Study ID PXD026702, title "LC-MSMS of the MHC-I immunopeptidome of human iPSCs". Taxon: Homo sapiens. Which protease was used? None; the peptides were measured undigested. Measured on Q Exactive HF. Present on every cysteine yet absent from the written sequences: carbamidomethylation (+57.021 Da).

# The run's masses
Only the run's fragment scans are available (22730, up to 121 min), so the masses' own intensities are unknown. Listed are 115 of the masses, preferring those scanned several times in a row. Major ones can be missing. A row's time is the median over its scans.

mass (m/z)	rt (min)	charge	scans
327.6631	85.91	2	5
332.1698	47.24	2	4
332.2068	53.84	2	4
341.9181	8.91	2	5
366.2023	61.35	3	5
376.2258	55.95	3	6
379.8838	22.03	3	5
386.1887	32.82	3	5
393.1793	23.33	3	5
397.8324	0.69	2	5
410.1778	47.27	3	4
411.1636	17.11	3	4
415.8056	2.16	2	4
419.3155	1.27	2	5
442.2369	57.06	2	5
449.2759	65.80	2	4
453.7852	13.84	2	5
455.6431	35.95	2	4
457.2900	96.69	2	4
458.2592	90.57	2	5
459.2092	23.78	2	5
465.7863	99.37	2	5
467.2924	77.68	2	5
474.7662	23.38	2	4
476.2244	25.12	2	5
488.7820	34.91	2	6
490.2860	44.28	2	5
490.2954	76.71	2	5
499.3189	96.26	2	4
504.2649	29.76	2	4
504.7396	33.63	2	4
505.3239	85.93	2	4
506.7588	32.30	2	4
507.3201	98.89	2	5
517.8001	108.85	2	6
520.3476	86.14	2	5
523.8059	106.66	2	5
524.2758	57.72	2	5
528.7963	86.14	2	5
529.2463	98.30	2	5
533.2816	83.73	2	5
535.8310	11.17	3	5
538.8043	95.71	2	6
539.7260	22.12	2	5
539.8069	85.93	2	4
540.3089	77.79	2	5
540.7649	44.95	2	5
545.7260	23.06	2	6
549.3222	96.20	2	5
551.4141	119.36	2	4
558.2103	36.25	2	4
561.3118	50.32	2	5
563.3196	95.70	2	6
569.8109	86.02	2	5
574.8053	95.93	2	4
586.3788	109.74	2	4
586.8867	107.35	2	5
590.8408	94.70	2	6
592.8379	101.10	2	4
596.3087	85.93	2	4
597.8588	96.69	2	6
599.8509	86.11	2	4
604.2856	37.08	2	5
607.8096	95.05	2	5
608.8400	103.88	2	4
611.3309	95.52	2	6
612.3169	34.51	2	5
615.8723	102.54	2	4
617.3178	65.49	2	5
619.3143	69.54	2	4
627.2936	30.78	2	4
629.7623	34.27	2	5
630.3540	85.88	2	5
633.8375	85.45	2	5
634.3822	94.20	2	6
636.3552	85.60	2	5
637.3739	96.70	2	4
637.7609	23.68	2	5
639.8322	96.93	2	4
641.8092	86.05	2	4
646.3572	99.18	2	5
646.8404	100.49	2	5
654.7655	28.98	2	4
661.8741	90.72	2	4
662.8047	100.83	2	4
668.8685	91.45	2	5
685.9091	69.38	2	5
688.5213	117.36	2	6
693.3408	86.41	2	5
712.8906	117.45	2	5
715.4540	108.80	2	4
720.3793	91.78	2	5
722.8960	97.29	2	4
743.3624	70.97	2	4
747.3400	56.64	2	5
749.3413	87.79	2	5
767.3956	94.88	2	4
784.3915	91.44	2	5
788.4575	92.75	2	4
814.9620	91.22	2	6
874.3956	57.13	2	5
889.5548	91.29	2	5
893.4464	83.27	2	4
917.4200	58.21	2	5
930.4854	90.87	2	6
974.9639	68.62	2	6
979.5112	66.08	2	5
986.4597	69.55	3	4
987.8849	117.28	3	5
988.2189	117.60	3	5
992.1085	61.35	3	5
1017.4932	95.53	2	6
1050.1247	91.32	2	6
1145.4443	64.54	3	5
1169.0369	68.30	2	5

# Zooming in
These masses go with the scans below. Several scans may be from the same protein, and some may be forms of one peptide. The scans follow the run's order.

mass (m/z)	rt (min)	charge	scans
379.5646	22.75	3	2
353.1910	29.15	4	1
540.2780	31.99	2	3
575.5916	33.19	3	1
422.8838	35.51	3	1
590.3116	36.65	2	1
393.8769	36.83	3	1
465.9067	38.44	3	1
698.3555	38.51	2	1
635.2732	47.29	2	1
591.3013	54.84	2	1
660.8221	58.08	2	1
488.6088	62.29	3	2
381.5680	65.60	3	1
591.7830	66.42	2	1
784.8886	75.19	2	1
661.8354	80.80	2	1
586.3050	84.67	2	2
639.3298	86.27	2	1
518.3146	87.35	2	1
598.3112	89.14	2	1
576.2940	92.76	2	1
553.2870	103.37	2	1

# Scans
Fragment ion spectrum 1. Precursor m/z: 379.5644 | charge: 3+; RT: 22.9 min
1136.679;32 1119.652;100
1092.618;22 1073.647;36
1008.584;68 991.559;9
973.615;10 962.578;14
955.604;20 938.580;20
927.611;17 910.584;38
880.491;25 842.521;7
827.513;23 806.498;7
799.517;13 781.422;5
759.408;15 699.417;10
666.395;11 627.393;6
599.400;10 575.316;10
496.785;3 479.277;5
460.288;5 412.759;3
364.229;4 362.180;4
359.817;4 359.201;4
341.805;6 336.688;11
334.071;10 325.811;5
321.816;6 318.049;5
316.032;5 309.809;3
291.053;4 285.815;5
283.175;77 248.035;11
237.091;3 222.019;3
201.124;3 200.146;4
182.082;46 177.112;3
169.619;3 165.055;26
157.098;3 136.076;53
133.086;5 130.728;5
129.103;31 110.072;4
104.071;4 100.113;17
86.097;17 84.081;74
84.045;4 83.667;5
Rank 1: KKVDRKSLY
Certainty: almost certain
Protein: Deoxynucleoside triphosphate triphosphohydrolase SAMHD1 (SAMHD1, Q9Y3Z3)
Assigned peaks: 182.082 is y1+ +Y; 666.395 is y5+; 781.422 is y6+ +D; 880.491 is y7+ +V; 1008.584 is y8+ +K; 129.103 is b2++ +KK; 627.393 is b5+ +VDR; 842.521 is b7+ +KS; 955.604 is b8+ +L; 991.559 is y8-NH3+; 412.759 is b7-H2O++; 938.580 is b8-NH3+; 599.400 is a5+; 927.611 is a8+; 1136.679 is p+; 84.081 is immonium K-NH3; 86.097 is immonium L/I; 136.076 is immonium Y

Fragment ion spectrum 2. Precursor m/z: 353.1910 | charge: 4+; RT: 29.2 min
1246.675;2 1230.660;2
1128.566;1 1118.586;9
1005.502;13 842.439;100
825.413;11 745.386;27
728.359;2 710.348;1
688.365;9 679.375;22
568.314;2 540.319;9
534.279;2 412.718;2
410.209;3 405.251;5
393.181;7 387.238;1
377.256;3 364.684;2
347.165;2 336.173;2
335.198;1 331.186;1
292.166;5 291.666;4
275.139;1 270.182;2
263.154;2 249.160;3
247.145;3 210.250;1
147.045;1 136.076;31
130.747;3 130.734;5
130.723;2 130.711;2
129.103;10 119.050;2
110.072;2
Rank 1: YKIYPGHGRRY
Certainty: almost certain
Protein: Large ribosomal subunit protein eL24 (RPL24, P83731)
Assigned peaks: 688.365 is y5+; 745.386 is y6+ +G; 842.439 is y7+ +P; 1005.502 is y8+ +Y; 1118.586 is y9+ +I; 1246.675 is y10+ +K; 292.166 is b2+ +YK; 405.251 is b3+ +I; 568.314 is b4+ +Y; 534.279 is y4-NH3+; 336.173 is y5-NH3++; 728.359 is y6-NH3+; 364.684 is y6-NH3++; 825.413 is y7-NH3+; 275.139 is b2-NH3+; 387.238 is b3-H2O+; 377.256 is a3+; 540.319 is a4+; 110.072 is immonium H; 136.076 is immonium Y

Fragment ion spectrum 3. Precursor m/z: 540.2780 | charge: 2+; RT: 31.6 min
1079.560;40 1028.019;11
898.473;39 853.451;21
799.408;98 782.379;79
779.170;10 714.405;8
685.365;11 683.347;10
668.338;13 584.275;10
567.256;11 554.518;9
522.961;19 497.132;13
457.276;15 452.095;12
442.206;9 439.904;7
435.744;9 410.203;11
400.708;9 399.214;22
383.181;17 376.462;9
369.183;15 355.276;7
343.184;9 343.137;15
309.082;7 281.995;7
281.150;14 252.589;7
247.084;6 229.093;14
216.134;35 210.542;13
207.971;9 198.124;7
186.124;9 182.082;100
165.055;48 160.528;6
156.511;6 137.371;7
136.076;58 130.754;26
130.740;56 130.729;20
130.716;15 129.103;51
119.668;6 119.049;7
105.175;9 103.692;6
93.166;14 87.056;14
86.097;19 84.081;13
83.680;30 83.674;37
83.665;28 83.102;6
Rank 1: SKLQNNNVY
Certainty: almost certain
Protein: AP-2 complex subunit beta (AP2B1, P63010)
Assigned peaks: 182.082 is y1+ +Y; 281.150 is y2+ +V; 216.134 is b2+ +SK; 457.276 is b4+ +LQ; 685.365 is b6+ +NN; 343.184 is b6++; 799.408 is b7+ +N; 898.473 is b8+ +V; 198.124 is b2-H2O+; 668.338 is b6-NH3+; 782.379 is b7-NH3+; 343.137 is internal-NNN; 442.206 is internal-NNNV; 84.081 is immonium K-NH3; 86.097 is immonium L/I; 87.056 is immonium N; 136.076 is immonium Y

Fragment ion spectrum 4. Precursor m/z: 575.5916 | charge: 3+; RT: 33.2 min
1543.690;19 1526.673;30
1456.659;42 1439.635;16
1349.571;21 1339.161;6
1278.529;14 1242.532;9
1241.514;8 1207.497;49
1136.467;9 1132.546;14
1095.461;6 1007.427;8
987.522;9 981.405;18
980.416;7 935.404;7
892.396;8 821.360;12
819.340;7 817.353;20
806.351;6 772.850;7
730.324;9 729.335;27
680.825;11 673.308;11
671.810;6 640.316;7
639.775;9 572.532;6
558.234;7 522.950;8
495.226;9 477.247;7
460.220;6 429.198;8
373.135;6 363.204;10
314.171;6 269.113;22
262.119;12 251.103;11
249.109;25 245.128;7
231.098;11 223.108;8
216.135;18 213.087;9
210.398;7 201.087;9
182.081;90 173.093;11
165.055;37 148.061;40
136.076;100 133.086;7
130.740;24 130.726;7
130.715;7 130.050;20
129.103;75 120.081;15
Rank 1: SKFNYSGSGGRSGGNSY
Certainty: highly likely
Protein: Interleukin enhancer-binding factor 3 (ILF3, Q12906)
Assigned peaks: 182.081 is y1+ +Y; 269.113 is y2+ +S; 216.135 is b2+ +SK; 363.204 is b3+ +F; 477.247 is b4+ +N; 640.316 is b5+ +Y; 671.810 is b14++; 1456.659 is b15+ +N; 1543.690 is b16+ +S; 251.103 is y2-H2O+; 980.416 is y11-H2O+; 981.405 is y11-NH3+; 460.220 is b4-NH3+; 1439.635 is b15-NH3+; 1526.673 is b16-NH3+; 120.081 is immonium F; 136.076 is immonium Y

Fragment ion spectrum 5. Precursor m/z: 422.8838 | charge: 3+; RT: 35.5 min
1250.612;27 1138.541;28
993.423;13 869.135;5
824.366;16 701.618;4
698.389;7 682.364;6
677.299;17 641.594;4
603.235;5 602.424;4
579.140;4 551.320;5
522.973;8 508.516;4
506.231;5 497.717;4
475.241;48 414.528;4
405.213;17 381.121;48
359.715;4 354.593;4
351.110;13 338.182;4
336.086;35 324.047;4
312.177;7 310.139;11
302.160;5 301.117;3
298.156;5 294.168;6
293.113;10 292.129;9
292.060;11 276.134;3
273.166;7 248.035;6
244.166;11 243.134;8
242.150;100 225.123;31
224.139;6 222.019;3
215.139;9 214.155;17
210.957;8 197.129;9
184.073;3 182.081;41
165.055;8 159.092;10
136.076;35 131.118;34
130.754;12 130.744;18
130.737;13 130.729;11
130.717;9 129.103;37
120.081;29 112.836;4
Rank 1: KKWFSDHRY
Certainty: almost certain
Protein: Zinc fingers and homeoboxes protein 2 (ZHX2, Q9Y6X8)
Assigned peaks: 182.081 is y1+ +Y; 338.182 is y2+ +R; 475.241 is y3+ +H; 677.299 is y5+ +SD; 824.366 is y6+ +F; 1138.541 is y8+ +KW; 129.103 is b2++ +KK; 993.423 is y7-NH3+; 120.081 is immonium F; 136.076 is immonium Y; 159.092 is immonium W

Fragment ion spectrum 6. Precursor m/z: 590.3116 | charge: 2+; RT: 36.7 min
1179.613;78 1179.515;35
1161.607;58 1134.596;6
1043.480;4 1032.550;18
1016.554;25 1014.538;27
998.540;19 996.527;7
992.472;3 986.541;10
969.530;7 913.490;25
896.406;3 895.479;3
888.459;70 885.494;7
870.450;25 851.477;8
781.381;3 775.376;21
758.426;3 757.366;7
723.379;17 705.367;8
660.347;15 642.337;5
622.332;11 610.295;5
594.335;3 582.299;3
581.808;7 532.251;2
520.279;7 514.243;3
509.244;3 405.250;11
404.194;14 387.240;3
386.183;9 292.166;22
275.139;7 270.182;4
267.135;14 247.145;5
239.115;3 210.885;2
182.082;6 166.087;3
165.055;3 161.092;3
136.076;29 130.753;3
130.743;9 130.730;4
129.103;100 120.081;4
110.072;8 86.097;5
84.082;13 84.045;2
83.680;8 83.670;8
Rank 1: YKLDKQHTF
Certainty: almost certain
Protein: Eukaryotic translation initiation factor 3 subunit B (EIF3B, P55884)
Assigned peaks: 166.087 is y1+ +F; 267.135 is y2+ +T; 404.194 is y3+ +H; 532.251 is y4+ +Q; 660.347 is y5+ +K; 775.376 is y6+ +D; 888.459 is y7+ +L; 1016.554 is y8+ +K; 292.166 is b2+ +YK; 405.250 is b3+ +L; 520.279 is b4+ +D; 913.490 is b7+ +KQH; 1014.538 is b8+ +T; 386.183 is y3-H2O+; 514.243 is y4-H2O+; 642.337 is y5-H2O+; 757.366 is y6-H2O+; 870.450 is y7-H2O+; 998.540 is y8-H2O+; 275.139 is b2-NH3+; 387.240 is b3-H2O+; 758.426 is b6-H2O+; 895.479 is b7-H2O+; 996.527 is b8-H2O+; 885.494 is a7+; 986.541 is a8+; 1179.613 is p+; 239.115 is internal-HT; 509.244 is internal-DKQH; 84.045 is immonium Q-NH3; 84.082 is immonium K-NH3; 86.097 is immonium L/I; 110.072 is immonium H; 120.081 is immonium F; 136.076 is immonium Y

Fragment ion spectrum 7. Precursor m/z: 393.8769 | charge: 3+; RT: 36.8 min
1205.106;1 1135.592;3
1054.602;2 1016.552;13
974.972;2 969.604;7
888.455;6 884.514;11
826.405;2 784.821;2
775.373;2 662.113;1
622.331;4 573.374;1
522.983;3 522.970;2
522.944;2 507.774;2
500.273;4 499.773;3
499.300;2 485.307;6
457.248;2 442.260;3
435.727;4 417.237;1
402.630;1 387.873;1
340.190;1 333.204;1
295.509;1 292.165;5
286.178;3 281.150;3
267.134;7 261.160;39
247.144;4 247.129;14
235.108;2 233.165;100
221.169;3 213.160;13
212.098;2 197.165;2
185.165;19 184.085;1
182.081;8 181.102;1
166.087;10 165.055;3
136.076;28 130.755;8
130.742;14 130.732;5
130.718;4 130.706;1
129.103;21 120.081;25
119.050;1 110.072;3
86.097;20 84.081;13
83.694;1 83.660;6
Same neutral mass as scan 6, at another charge and at about the same time. Recurring here: scan 6's b2+, y1+, y2+, y6+, y7+ and y8+.
Rank 1: YKLDKQHTF
Certainty: almost certain
Protein: Eukaryotic translation initiation factor 3 subunit B (EIF3B, P55884)
Assigned peaks: 166.087 is y1+ +F; 267.134 is y2+ +T; 775.373 is y6+; 888.455 is y7+ +L; 1016.552 is y8+ +K; 292.165 is b2+ +YK; 457.248 is b7++; 507.774 is b8++ +T; 435.727 is y7-H2O++; 499.773 is y8-H2O++; 387.873 is p-H2O+++; 485.307 is internal-KLDK; 84.081 is immonium K-NH3; 86.097 is immonium L/I; 110.072 is immonium H; 120.081 is immonium F; 136.076 is immonium Y

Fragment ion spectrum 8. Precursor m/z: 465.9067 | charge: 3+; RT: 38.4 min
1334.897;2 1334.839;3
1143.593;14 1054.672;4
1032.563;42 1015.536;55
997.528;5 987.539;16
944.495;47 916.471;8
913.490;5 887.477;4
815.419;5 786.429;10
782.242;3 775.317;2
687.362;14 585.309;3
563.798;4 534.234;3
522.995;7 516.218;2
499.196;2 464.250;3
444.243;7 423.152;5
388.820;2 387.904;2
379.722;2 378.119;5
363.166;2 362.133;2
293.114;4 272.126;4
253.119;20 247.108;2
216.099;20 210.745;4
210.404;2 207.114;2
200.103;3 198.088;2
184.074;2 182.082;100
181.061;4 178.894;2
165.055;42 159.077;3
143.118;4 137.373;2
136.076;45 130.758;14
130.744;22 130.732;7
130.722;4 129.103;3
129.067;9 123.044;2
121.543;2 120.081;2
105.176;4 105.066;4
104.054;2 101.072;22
Rank 1: RKMVGDVTGAQAY
Certainty: almost certain
Protein: Interferon-induced transmembrane protein 3 (IFITM3, Q01628) (or a close relative)
Assigned peaks: 182.082 is y1+ +Y; 253.119 is y2+ +A; 687.362 is b6+; 786.429 is b7+ +V; 887.477 is b8+ +T; 444.243 is b8++; 944.495 is b9+ +G; 1015.536 is b10+ +A; 1143.593 is b11+ +Q; 363.166 is y3-H2O+; 997.528 is b10-H2O+; 987.539 is a10+; 129.067 is internal-GA; 159.077 is internal-TG; 200.103 is internal-AQ; 272.126 is internal-VGD; 101.072 is immonium Q; 104.054 is immonium M; 136.076 is immonium Y

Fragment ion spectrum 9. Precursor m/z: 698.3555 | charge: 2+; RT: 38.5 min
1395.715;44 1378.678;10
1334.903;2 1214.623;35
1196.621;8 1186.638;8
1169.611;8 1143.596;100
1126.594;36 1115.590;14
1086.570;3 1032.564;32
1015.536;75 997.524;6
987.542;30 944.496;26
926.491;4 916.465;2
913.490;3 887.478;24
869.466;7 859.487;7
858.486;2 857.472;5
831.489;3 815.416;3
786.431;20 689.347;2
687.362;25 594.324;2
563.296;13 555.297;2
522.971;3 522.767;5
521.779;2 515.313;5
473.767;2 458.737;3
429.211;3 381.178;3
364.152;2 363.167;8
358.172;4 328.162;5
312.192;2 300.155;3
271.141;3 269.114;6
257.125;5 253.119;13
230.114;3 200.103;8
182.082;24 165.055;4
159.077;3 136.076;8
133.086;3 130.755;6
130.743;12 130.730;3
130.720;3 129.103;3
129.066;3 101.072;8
Same neutral mass as scan 8, at another charge and at about the same time. Recurring here: scan 8's b6+, b7+, b8+, b9+, b10+, b11+, y1+ and y2+.
Rank 1: RKMVGDVTGAQAY
Certainty: almost certain
Protein: Interferon-induced transmembrane protein 3 (IFITM3, Q01628) (or a close relative)
Assigned peaks: 182.082 is y1+ +Y; 253.119 is y2+ +A; 381.178 is y3+ +Q; 515.313 is b4+; 687.362 is b6+ +GD; 786.431 is b7+ +V; 887.478 is b8+ +T; 944.496 is b9+ +G; 1015.536 is b10+ +A; 1143.596 is b11+ +Q; 1214.623 is b12+ +A; 363.167 is y3-H2O+; 364.152 is y3-NH3+; 869.466 is b8-H2O+; 926.491 is b9-H2O+; 997.524 is b10-H2O+; 563.296 is b11-H2O++; 1196.621 is b12-H2O+; 859.487 is a8+; 987.542 is a10+; 1186.638 is a12+; 689.347 is p-H2O++; 1395.715 is p+; 129.066 is internal-GA; 159.077 is internal-TG; 200.103 is internal-AQ; 230.114 is internal-TGA; 257.125 is internal-GAQ; 271.141 is internal-AQA; 328.162 is internal-GAQA; 358.172 is internal-TGAQ; 101.072 is immonium Q; 136.076 is immonium Y

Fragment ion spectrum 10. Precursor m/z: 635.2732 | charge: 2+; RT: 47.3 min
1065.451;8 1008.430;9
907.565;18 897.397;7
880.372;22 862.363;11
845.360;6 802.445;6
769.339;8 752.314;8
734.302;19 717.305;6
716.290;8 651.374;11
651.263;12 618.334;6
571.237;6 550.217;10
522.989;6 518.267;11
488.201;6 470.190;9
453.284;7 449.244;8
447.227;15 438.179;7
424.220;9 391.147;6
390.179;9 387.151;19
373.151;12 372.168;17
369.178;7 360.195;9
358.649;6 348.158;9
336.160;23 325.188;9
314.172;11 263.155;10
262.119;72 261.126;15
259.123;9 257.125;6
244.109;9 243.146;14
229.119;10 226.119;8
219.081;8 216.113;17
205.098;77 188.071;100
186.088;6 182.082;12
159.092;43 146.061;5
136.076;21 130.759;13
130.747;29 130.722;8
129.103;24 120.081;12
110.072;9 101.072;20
Rank 1: YPSSDTTQQGW
Certainty: almost certain
Protein: RNA-binding protein with multiple splicing 2 (RBPMS2, Q6ZRY4)
Assigned peaks: 205.098 is y1+ +W; 262.119 is y2+ +G; 390.179 is y3+ +Q; 261.126 is b2+ +YP; 348.158 is b3+ +S; 550.217 is b5+ +SD; 651.263 is b6+ +T; 752.314 is b7+ +T; 880.372 is b8+ +Q; 1008.430 is b9+ +Q; 1065.451 is b10+ +G; 244.109 is y2-H2O+; 372.168 is y3-H2O+; 373.151 is y3-NH3+; 734.302 is b7-H2O+; 862.363 is b8-H2O+; 387.151 is internal-PSSD; 391.147 is internal-SSDT; 488.201 is internal-PSSDT; 101.072 is immonium Q; 136.076 is immonium Y; 159.092 is immonium W

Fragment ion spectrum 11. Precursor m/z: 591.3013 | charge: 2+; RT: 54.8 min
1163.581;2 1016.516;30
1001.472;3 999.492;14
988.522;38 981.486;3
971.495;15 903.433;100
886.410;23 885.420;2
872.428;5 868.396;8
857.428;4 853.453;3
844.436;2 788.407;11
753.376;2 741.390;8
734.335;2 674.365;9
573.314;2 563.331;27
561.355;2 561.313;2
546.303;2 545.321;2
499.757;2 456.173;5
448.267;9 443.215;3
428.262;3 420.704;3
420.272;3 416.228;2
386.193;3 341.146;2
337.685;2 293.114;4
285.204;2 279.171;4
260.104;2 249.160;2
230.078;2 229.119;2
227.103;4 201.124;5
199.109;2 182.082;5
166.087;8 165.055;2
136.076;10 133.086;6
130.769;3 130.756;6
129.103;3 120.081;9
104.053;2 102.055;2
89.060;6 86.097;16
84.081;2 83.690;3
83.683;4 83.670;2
Rank 1: RKYPENDLF
Certainty: almost certain
Protein: Lysine-specific demethylase 5A (KDM5A, P29375)
Assigned peaks: 166.087 is y1+ +F; 279.171 is y2+ +L; 734.335 is y6+; 285.204 is b2+ +RK; 448.267 is b3+ +Y; 545.321 is b4+ +P; 674.365 is b5+ +E; 337.685 is b5++; 788.407 is b6+ +N; 903.433 is b7+ +D; 1016.516 is b8+ +L; 386.193 is b6-NH3++; 885.420 is b7-H2O+; 886.410 is b7-NH3+; 443.215 is b7-H2O++; 999.492 is b8-NH3+; 499.757 is b8-H2O++; 420.272 is a3+; 988.522 is a8+; 199.109 is internal-PE-CO; 201.124 is internal-DL-CO; 227.103 is internal-PE; 229.119 is internal-DL; 230.078 is internal-ND; 341.146 is internal-PEN; 456.173 is internal-PEND; 84.081 is immonium K-NH3; 86.097 is immonium L/I; 102.055 is immonium E; 120.081 is immonium F; 136.076 is immonium Y

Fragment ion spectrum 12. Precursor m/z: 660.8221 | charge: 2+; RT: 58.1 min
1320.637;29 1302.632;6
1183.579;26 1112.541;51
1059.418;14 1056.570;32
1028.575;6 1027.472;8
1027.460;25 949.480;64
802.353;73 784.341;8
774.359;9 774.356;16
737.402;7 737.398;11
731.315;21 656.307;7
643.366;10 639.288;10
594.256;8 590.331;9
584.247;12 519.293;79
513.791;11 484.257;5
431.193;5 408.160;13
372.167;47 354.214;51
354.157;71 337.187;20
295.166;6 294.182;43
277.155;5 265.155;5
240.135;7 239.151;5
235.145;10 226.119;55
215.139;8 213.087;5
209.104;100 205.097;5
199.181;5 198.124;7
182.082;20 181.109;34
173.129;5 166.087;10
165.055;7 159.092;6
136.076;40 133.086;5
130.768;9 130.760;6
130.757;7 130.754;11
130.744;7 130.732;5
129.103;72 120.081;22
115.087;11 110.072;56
Rank 1: HAYPDFAPQKF
Certainty: almost certain
Protein: Zinc fingers and homeoboxes protein 2 (ZHX2, Q9Y6X8)
Assigned peaks: 166.087 is y1+ +F; 294.182 is y2+ +K; 519.293 is y4+ +PQ; 590.331 is y5+ +A; 737.398 is y6+ +F; 949.480 is y8+ +PD; 1112.541 is y9+ +Y; 1183.579 is y10+ +A; 209.104 is b2+ +HA; 372.167 is b3+ +Y; 584.247 is b5+ +PD; 731.315 is b6+ +F; 802.353 is b7+ +A; 1027.460 is b9+ +PQ; 277.155 is y2-NH3+; 354.157 is b3-H2O+; 784.341 is b7-H2O+; 181.109 is a2+; 774.359 is a7+; 1320.637 is p+; 198.124 is internal-PQ-CO; 213.087 is internal-PD; 226.119 is internal-PQ; 354.214 is internal-PQK; 431.193 is internal-PDFA; 656.307 is internal-PDFAPQ; 110.072 is immonium H; 120.081 is immonium F; 136.076 is immonium Y

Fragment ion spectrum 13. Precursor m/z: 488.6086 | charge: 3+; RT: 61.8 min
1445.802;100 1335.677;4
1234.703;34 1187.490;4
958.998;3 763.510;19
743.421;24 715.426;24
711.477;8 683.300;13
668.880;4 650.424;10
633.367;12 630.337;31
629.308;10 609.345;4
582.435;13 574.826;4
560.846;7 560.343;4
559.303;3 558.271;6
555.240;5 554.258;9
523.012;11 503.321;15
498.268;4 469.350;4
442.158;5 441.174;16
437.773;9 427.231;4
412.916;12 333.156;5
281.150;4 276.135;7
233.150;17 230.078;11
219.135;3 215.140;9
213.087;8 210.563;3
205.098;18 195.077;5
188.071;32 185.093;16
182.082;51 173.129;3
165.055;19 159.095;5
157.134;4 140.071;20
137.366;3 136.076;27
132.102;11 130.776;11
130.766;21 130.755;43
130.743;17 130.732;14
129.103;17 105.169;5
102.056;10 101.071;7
Rank 1: QTDNLELKKLVY
Certainty: almost certain
Protein: AP-2 complex subunit beta (AP2B1, P63010) (or a close relative)
Assigned peaks: 182.082 is y1+ +Y; 281.150 is y2+ +V; 650.424 is y5+ +KKL; 763.510 is y6+ +L; 503.321 is y8++ +LE; 560.343 is y9++ +N; 1234.703 is y10+ +D; 437.773 is y7-H2O++; 609.345 is y10-NH3++; 213.087 is b2-NH3+; 441.174 is b4-H2O+; 442.158 is b4-NH3+; 554.258 is b5-H2O+; 555.240 is b5-NH3+; 683.300 is b6-H2O+; 101.071 is a1+; 469.350 is internal-KKLV; 102.056 is immonium E; 136.076 is immonium Y

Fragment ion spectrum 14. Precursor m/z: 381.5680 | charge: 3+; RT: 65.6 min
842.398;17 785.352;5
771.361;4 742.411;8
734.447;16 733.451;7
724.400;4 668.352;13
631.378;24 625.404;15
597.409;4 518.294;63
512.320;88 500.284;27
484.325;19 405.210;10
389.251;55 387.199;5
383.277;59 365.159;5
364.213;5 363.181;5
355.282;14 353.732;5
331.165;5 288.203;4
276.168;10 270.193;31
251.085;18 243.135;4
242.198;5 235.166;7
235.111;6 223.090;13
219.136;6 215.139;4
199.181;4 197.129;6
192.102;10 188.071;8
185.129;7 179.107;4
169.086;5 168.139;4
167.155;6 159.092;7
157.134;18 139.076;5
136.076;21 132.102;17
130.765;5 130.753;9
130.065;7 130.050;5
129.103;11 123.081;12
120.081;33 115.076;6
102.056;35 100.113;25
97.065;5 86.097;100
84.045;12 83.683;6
Rank 1: RLLELETRL
Certainty: almost certain
Protein: Citron Rho-interacting kinase (CIT, O14578)
Assigned peaks: 132.102 is y1+ +L; 288.203 is y2+ +R; 389.251 is y3+ +T; 518.294 is y4+ +E; 631.378 is y5+ +L; 270.193 is b2+ +RL; 383.277 is b3+ +L; 512.320 is b4+ +E; 625.404 is b5+ +L; 500.284 is y4-H2O+; 742.411 is y6-H2O+; 242.198 is a2+; 355.282 is a3+; 484.325 is a4+; 597.409 is a5+; 215.139 is internal-LE-CO; 243.135 is internal-LE; 387.199 is internal-ETR; 84.045 is immonium E-H2O; 86.097 is immonium L/I; 102.056 is immonium E

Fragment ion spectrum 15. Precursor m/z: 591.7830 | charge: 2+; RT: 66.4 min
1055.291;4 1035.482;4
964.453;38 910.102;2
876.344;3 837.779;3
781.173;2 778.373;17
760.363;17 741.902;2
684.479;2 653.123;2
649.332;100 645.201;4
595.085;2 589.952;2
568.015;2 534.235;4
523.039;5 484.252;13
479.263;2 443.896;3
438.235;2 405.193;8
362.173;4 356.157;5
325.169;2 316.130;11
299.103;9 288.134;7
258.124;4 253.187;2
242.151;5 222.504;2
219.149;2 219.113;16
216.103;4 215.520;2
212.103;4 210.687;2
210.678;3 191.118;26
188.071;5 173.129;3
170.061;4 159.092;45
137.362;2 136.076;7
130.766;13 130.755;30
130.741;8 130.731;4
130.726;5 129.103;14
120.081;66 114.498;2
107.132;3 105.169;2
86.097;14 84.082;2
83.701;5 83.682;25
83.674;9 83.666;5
Rank 1: FAWEPNGSKF
Certainty: almost certain
Protein: Eukaryotic translation initiation factor 3 subunit B (EIF3B, P55884)
Assigned peaks: 438.235 is y4+; 649.332 is y6+ +PN; 325.169 is y6++; 778.373 is y7+ +E; 964.453 is y8+ +W; 1035.482 is y9+ +A; 219.113 is b2+ +FA; 405.193 is b3+ +W; 534.235 is b4+ +E; 760.363 is y7-H2O+; 191.118 is a2+; 212.103 is internal-PN; 258.124 is internal-AW; 288.134 is internal-WE-CO; 316.130 is internal-WE; 356.157 is internal-PNGS; 484.252 is internal-PNGSK; 84.082 is immonium K-NH3; 120.081 is immonium F; 159.092 is immonium W

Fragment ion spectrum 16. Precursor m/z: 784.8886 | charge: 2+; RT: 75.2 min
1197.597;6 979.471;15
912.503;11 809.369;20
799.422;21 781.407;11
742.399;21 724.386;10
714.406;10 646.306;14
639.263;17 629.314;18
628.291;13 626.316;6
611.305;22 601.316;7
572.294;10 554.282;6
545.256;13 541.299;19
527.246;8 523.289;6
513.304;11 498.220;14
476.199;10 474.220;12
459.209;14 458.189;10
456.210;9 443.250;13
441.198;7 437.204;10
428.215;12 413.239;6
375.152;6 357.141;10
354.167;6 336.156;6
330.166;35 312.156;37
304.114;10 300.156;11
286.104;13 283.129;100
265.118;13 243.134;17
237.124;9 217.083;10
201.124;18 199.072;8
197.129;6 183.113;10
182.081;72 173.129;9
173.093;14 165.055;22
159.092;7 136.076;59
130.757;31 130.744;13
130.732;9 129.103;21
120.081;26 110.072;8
Rank 1: LSELEGLGLSDTATY
Certainty: almost certain
Protein: Protein AF1q (MLLT11, Q13015)
Assigned peaks: 182.081 is y1+ +Y; 283.129 is y2+ +T; 354.167 is y3+ +A; 201.124 is b2+ +LS; 330.166 is b3+ +E; 443.250 is b4+ +L; 572.294 is b5+ +E; 629.314 is b6+ +G; 742.399 is b7+ +L; 799.422 is b8+ +G; 912.503 is b9+ +L; 265.118 is y2-H2O+; 336.156 is y3-H2O+; 437.204 is y4-H2O+; 639.263 is y6-H2O+; 809.369 is y8-H2O+; 979.471 is y10-H2O+; 183.113 is b2-H2O+; 312.156 is b3-H2O+; 554.282 is b5-H2O+; 611.305 is b6-H2O+; 724.386 is b7-H2O+; 781.407 is b8-H2O+; 1197.597 is b12-H2O+; 173.129 is a2+; 601.316 is a6+; 714.406 is a7+; 173.093 is internal-TA; 199.072 is internal-SE-H2O; 217.083 is internal-SE; 243.134 is internal-EL; 286.104 is internal-SDT-H2O; 300.156 is internal-LEG; 304.114 is internal-SDT; 375.152 is internal-SDTA; 413.239 is internal-LEGL; 459.209 is internal-SELE; 136.076 is immonium Y

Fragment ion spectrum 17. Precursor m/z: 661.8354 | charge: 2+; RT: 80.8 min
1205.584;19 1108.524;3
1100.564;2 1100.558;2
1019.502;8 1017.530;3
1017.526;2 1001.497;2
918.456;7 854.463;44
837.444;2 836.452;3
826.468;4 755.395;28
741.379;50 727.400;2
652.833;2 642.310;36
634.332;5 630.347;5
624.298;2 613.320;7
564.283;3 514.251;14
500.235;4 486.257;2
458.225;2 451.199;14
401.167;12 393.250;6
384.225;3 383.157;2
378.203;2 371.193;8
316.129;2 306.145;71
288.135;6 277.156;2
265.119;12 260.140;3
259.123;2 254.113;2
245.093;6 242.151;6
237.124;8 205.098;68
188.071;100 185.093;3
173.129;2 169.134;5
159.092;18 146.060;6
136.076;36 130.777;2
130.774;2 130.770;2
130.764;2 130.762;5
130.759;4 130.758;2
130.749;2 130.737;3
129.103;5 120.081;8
Rank 1: VPSSELQIYTW
Certainty: almost certain
Protein: Histone deacetylase complex subunit SAP18 (SAP18, O00422)
Assigned peaks: 205.098 is y1+ +W; 306.145 is y2+ +T; 371.193 is b4+; 500.235 is b5+ +E; 613.320 is b6+ +L; 741.379 is b7+ +Q; 854.463 is b8+ +I; 1017.526 is b9+ +Y; 288.135 is y2-H2O+; 451.199 is y3-H2O+; 564.283 is y4-H2O+; 1108.524 is y9-H2O+; 1205.584 is y10-H2O+; 836.452 is b8-H2O+; 837.444 is b8-NH3+; 1100.564 is b10-H2O+; 169.134 is a2+; 826.468 is a8+; 652.833 is p-H2O++; 185.093 is internal-PS; 237.124 is internal-YT-CO; 242.151 is internal-LQ; 265.119 is internal-YT; 277.156 is internal-IY; 378.203 is internal-IYT; 401.167 is internal-PSSE; 458.225 is internal-SELQ; 514.251 is internal-PSSEL; 642.310 is internal-PSSELQ; 136.076 is immonium Y; 159.092 is immonium W

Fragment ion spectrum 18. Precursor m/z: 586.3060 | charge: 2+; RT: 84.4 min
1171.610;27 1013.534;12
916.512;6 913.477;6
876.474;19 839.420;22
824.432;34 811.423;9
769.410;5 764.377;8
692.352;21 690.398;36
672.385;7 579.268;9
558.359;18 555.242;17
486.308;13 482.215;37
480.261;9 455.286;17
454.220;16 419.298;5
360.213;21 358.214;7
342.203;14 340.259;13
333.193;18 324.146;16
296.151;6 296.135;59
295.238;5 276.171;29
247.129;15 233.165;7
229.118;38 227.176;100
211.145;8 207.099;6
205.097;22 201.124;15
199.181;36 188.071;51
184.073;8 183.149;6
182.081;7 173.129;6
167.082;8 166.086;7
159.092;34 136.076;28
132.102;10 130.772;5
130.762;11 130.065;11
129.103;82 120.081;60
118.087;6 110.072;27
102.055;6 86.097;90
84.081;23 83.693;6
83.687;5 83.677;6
Rank 1: SAHWPIFKW
Certainty: almost certain
Protein: Eukaryotic translation initiation factor 3 subunit B (EIF3B, P55884)
Assigned peaks: 205.097 is y1+ +W; 333.193 is y2+ +K; 480.261 is y3+ +F; 690.398 is y5+ +PI; 876.474 is y6+ +W; 1013.534 is y7+ +H; 296.135 is b3+ +SAH; 482.215 is b4+ +W; 579.268 is b5+ +P; 692.352 is b6+ +I; 839.420 is b7+ +F; 454.220 is a4+; 811.423 is a7+; 1171.610 is p+; 358.214 is internal-PIF; 486.308 is internal-PIFK; 84.081 is immonium K-NH3; 86.097 is immonium L/I; 110.072 is immonium H; 120.081 is immonium F; 159.092 is immonium W

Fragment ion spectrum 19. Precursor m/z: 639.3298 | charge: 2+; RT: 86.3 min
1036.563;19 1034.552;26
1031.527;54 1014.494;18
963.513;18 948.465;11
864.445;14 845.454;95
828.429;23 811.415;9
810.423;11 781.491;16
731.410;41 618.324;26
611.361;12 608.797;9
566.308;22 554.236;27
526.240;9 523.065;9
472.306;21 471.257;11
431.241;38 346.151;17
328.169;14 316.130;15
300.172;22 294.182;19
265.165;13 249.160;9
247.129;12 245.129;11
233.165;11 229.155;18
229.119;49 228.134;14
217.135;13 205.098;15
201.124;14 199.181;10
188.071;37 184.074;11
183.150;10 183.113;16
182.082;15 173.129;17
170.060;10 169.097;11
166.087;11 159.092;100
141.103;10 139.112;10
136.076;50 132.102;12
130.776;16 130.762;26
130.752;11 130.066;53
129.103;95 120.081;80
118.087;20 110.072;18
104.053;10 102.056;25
Rank 1: KQVDFLNWEV
Certainty: almost certain
Protein: U3 small nucleolar ribonucleoprotein protein IMP3 (IMP3, Q9NV31)
Assigned peaks: 118.087 is y1+ +V; 247.129 is y2+ +E; 471.257 is b4+; 618.324 is b5+ +F; 731.410 is b6+ +L; 845.454 is b7+ +N; 1031.527 is b8+ +W; 229.119 is y2-H2O+; 828.429 is b7-NH3+; 102.056 is immonium E; 120.081 is immonium F; 159.092 is immonium W

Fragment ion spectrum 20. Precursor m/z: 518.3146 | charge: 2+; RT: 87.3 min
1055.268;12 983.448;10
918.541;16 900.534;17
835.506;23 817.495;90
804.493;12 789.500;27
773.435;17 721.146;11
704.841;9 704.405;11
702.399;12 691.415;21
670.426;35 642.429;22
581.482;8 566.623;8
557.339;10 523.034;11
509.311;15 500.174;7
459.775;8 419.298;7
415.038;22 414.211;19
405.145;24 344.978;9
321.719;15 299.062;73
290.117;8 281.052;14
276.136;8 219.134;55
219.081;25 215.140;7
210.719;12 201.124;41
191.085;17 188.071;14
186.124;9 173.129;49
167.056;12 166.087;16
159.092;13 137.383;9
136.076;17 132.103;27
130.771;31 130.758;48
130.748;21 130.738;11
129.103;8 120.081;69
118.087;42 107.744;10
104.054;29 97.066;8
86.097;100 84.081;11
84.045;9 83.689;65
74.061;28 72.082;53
Rank 1: SLLRSIFTV
Certainty: almost certain
Protein: Histone acetyltransferase KAT2A (KAT2A, Q92830)
Assigned peaks: 118.087 is y1+ +V; 219.134 is y2+ +T; 835.506 is y7+; 201.124 is b2+ +SL; 557.339 is b5+ +LRS; 670.426 is b6+ +I; 817.495 is b7+ +F; 918.541 is b8+ +T; 459.775 is b8++; 704.405 is y6-H2O+; 900.534 is b8-H2O+; 173.129 is a2+; 642.429 is a6+; 789.500 is a7+; 509.311 is p-H2O++; 72.082 is immonium V; 74.061 is immonium T; 86.097 is immonium L/I; 120.081 is immonium F

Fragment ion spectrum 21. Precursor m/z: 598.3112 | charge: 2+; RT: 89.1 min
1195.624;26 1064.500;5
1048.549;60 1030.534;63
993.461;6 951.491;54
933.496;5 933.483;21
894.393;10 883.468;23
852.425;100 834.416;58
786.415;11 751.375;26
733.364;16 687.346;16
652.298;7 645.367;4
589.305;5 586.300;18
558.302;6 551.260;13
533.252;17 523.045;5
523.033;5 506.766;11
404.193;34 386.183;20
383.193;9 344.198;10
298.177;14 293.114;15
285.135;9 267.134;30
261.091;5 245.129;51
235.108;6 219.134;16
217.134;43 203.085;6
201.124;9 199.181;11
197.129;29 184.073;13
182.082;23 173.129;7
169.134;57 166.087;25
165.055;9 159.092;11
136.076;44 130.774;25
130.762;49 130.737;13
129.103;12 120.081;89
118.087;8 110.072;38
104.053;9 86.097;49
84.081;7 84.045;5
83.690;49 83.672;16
Rank 1: FPVTSIFHTF
Certainty: almost certain
Protein: Voltage-gated potassium channel regulatory subunit KCNG1 (KCNG1, Q9UIX4) (or a close relative)
Assigned peaks: 166.087 is y1+ +F; 267.134 is y2+ +T; 404.193 is y3+ +H; 551.260 is y4+ +F; 751.375 is y6+ +SI; 852.425 is y7+ +T; 951.491 is y8+ +V; 1048.549 is y9+ +P; 245.129 is b2+ +FP; 344.198 is b3+ +V; 645.367 is b6+ +TSI; 1030.534 is b9+ +FHT; 386.183 is y3-H2O+; 533.252 is y4-H2O+; 733.364 is y6-H2O+; 834.416 is y7-H2O+; 933.483 is y8-H2O+; 506.766 is b9-H2O++; 217.134 is a2+; 589.305 is p-H2O++; 1195.624 is p+; 169.134 is internal-PV-CO; 173.129 is internal-VT-CO; 197.129 is internal-PV; 201.124 is internal-VT; 285.135 is internal-FH; 298.177 is internal-PVT; 86.097 is immonium L/I; 110.072 is immonium H; 120.081 is immonium F

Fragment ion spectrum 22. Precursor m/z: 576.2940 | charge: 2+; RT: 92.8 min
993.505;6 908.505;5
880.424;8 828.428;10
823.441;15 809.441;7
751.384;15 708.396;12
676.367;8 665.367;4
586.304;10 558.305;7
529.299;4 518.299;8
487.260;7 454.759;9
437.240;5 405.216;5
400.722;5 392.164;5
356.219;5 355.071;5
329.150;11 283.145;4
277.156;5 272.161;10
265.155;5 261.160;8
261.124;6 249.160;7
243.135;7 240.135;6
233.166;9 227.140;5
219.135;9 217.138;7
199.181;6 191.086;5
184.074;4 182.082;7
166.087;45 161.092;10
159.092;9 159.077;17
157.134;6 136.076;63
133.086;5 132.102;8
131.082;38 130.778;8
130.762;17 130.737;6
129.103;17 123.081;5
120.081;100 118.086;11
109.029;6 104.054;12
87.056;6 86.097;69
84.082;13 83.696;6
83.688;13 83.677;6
Rank 1: SALEKFFYF
Certainty: almost certain
Protein: Histone acetyltransferase KAT2A (KAT2A, Q92830)
Assigned peaks: 166.087 is y1+ +F; 329.150 is y2+ +Y; 751.384 is y5+ +KFF; 880.424 is y6+ +E; 993.505 is y7+ +L; 159.077 is b2+ +SA; 272.161 is b3+ +L; 529.299 is b5+ +EK; 265.155 is b5++; 676.367 is b6+ +F; 823.441 is b7+ +F; 131.082 is a2+; 243.135 is internal-LE; 405.216 is internal-EKF; 518.299 is internal-LEKF; 586.304 is internal-KFFY; 84.082 is immonium K-NH3; 86.097 is immonium L/I; 120.081 is immonium F; 136.076 is immonium Y

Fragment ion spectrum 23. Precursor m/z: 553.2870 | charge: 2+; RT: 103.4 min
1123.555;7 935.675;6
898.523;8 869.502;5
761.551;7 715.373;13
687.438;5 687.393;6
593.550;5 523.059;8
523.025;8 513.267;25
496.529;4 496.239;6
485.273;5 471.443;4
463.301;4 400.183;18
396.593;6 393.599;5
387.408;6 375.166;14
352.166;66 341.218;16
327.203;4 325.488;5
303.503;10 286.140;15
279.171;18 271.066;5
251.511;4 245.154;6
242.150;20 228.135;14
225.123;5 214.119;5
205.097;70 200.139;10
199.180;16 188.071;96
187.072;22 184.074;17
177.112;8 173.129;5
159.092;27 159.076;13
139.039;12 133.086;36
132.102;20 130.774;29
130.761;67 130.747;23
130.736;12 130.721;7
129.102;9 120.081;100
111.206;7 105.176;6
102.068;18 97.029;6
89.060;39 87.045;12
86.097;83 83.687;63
Rank 1: DAVNILQFW
Certainty: almost certain
Protein: A-kinase anchor protein 10, mitochondrial (AKAP10, O43572)
Assigned peaks: 205.097 is y1+ +W; 352.166 is y2+ +F; 187.072 is b2+ +DA; 286.140 is b3+ +V; 400.183 is b4+ +N; 513.267 is b5+ +I; 496.239 is b5-NH3+; 159.076 is a2+; 485.273 is a5+; 327.203 is internal-VNI; 341.218 is internal-NIL; 86.097 is immonium L/I; 120.081 is immonium F; 159.092 is immonium W

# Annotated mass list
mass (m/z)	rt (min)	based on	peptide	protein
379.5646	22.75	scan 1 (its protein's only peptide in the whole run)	KKVDRKSLY	SAMHD1 (rests on one peptide)
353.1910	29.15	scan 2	YKIYPGHGRRY	RPL24
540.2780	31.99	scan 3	SKLQNNNVY	AP2B1
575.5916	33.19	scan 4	SKFNYSGSGGRSGGNSY	ILF3
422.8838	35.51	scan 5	KKWFSDHRY	ZHX2
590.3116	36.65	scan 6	YKLDKQHTF	EIF3B
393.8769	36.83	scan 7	YKLDKQHTF	EIF3B
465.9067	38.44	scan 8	RKMVGDVTGAQAY	IFITM3 (or a close relative)
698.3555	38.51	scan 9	RKMVGDVTGAQAY	IFITM3 (or a close relative)
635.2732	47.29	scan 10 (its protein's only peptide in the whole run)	YPSSDTTQQGW	RBPMS2 (rests on one peptide)
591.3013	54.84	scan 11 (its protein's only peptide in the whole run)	RKYPENDLF	KDM5A (rests on one peptide)
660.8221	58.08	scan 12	HAYPDFAPQKF	ZHX2
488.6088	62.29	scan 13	QTDNLELKKLVY	AP2B1 (or a close relative)
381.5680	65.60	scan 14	RLLELETRL	CIT
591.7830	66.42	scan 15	FAWEPNGSKF	EIF3B
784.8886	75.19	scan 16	LSELEGLGLSDTATY	MLLT11
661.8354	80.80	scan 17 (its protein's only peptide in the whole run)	VPSSELQIYTW	SAP18 (rests on one peptide)
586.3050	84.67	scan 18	SAHWPIFKW	EIF3B
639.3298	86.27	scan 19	KQVDFLNWEV	IMP3
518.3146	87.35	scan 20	SLLRSIFTV	KAT2A
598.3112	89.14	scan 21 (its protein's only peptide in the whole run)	FPVTSIFHTF	KCNG1 (or a close relative) (rests on one peptide)
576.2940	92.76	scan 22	SALEKFFYF	KAT2A
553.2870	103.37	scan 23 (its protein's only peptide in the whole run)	DAVNILQFW	AKAP10 (rests on one peptide)

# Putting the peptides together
- Scans 3 and 13: 2 peptides of AP-2 complex subunit beta (AP2B1, P63010). These scans cover residues 59-70 and 866-874 of its 937 residues. 1 of the peptides could also come from a close relative.
- Scans 5 and 12: 2 peptides of Zinc fingers and homeoboxes protein 2 (ZHX2, Q9Y6X8). These scans cover residues 484-492 and 523-533 of its 837 residues.
- Scans 6, 7, 15 and 18: 3 peptides of Eukaryotic translation initiation factor 3 subunit B (EIF3B, P55884). These scans cover residues 253-261, 423-431 and 568-577 of its 814 residues.
- Scans 20 and 22: 2 peptides of Histone acetyltransferase KAT2A (KAT2A, Q92830). These scans cover residues 320-328 and 819-827 of its 837 residues.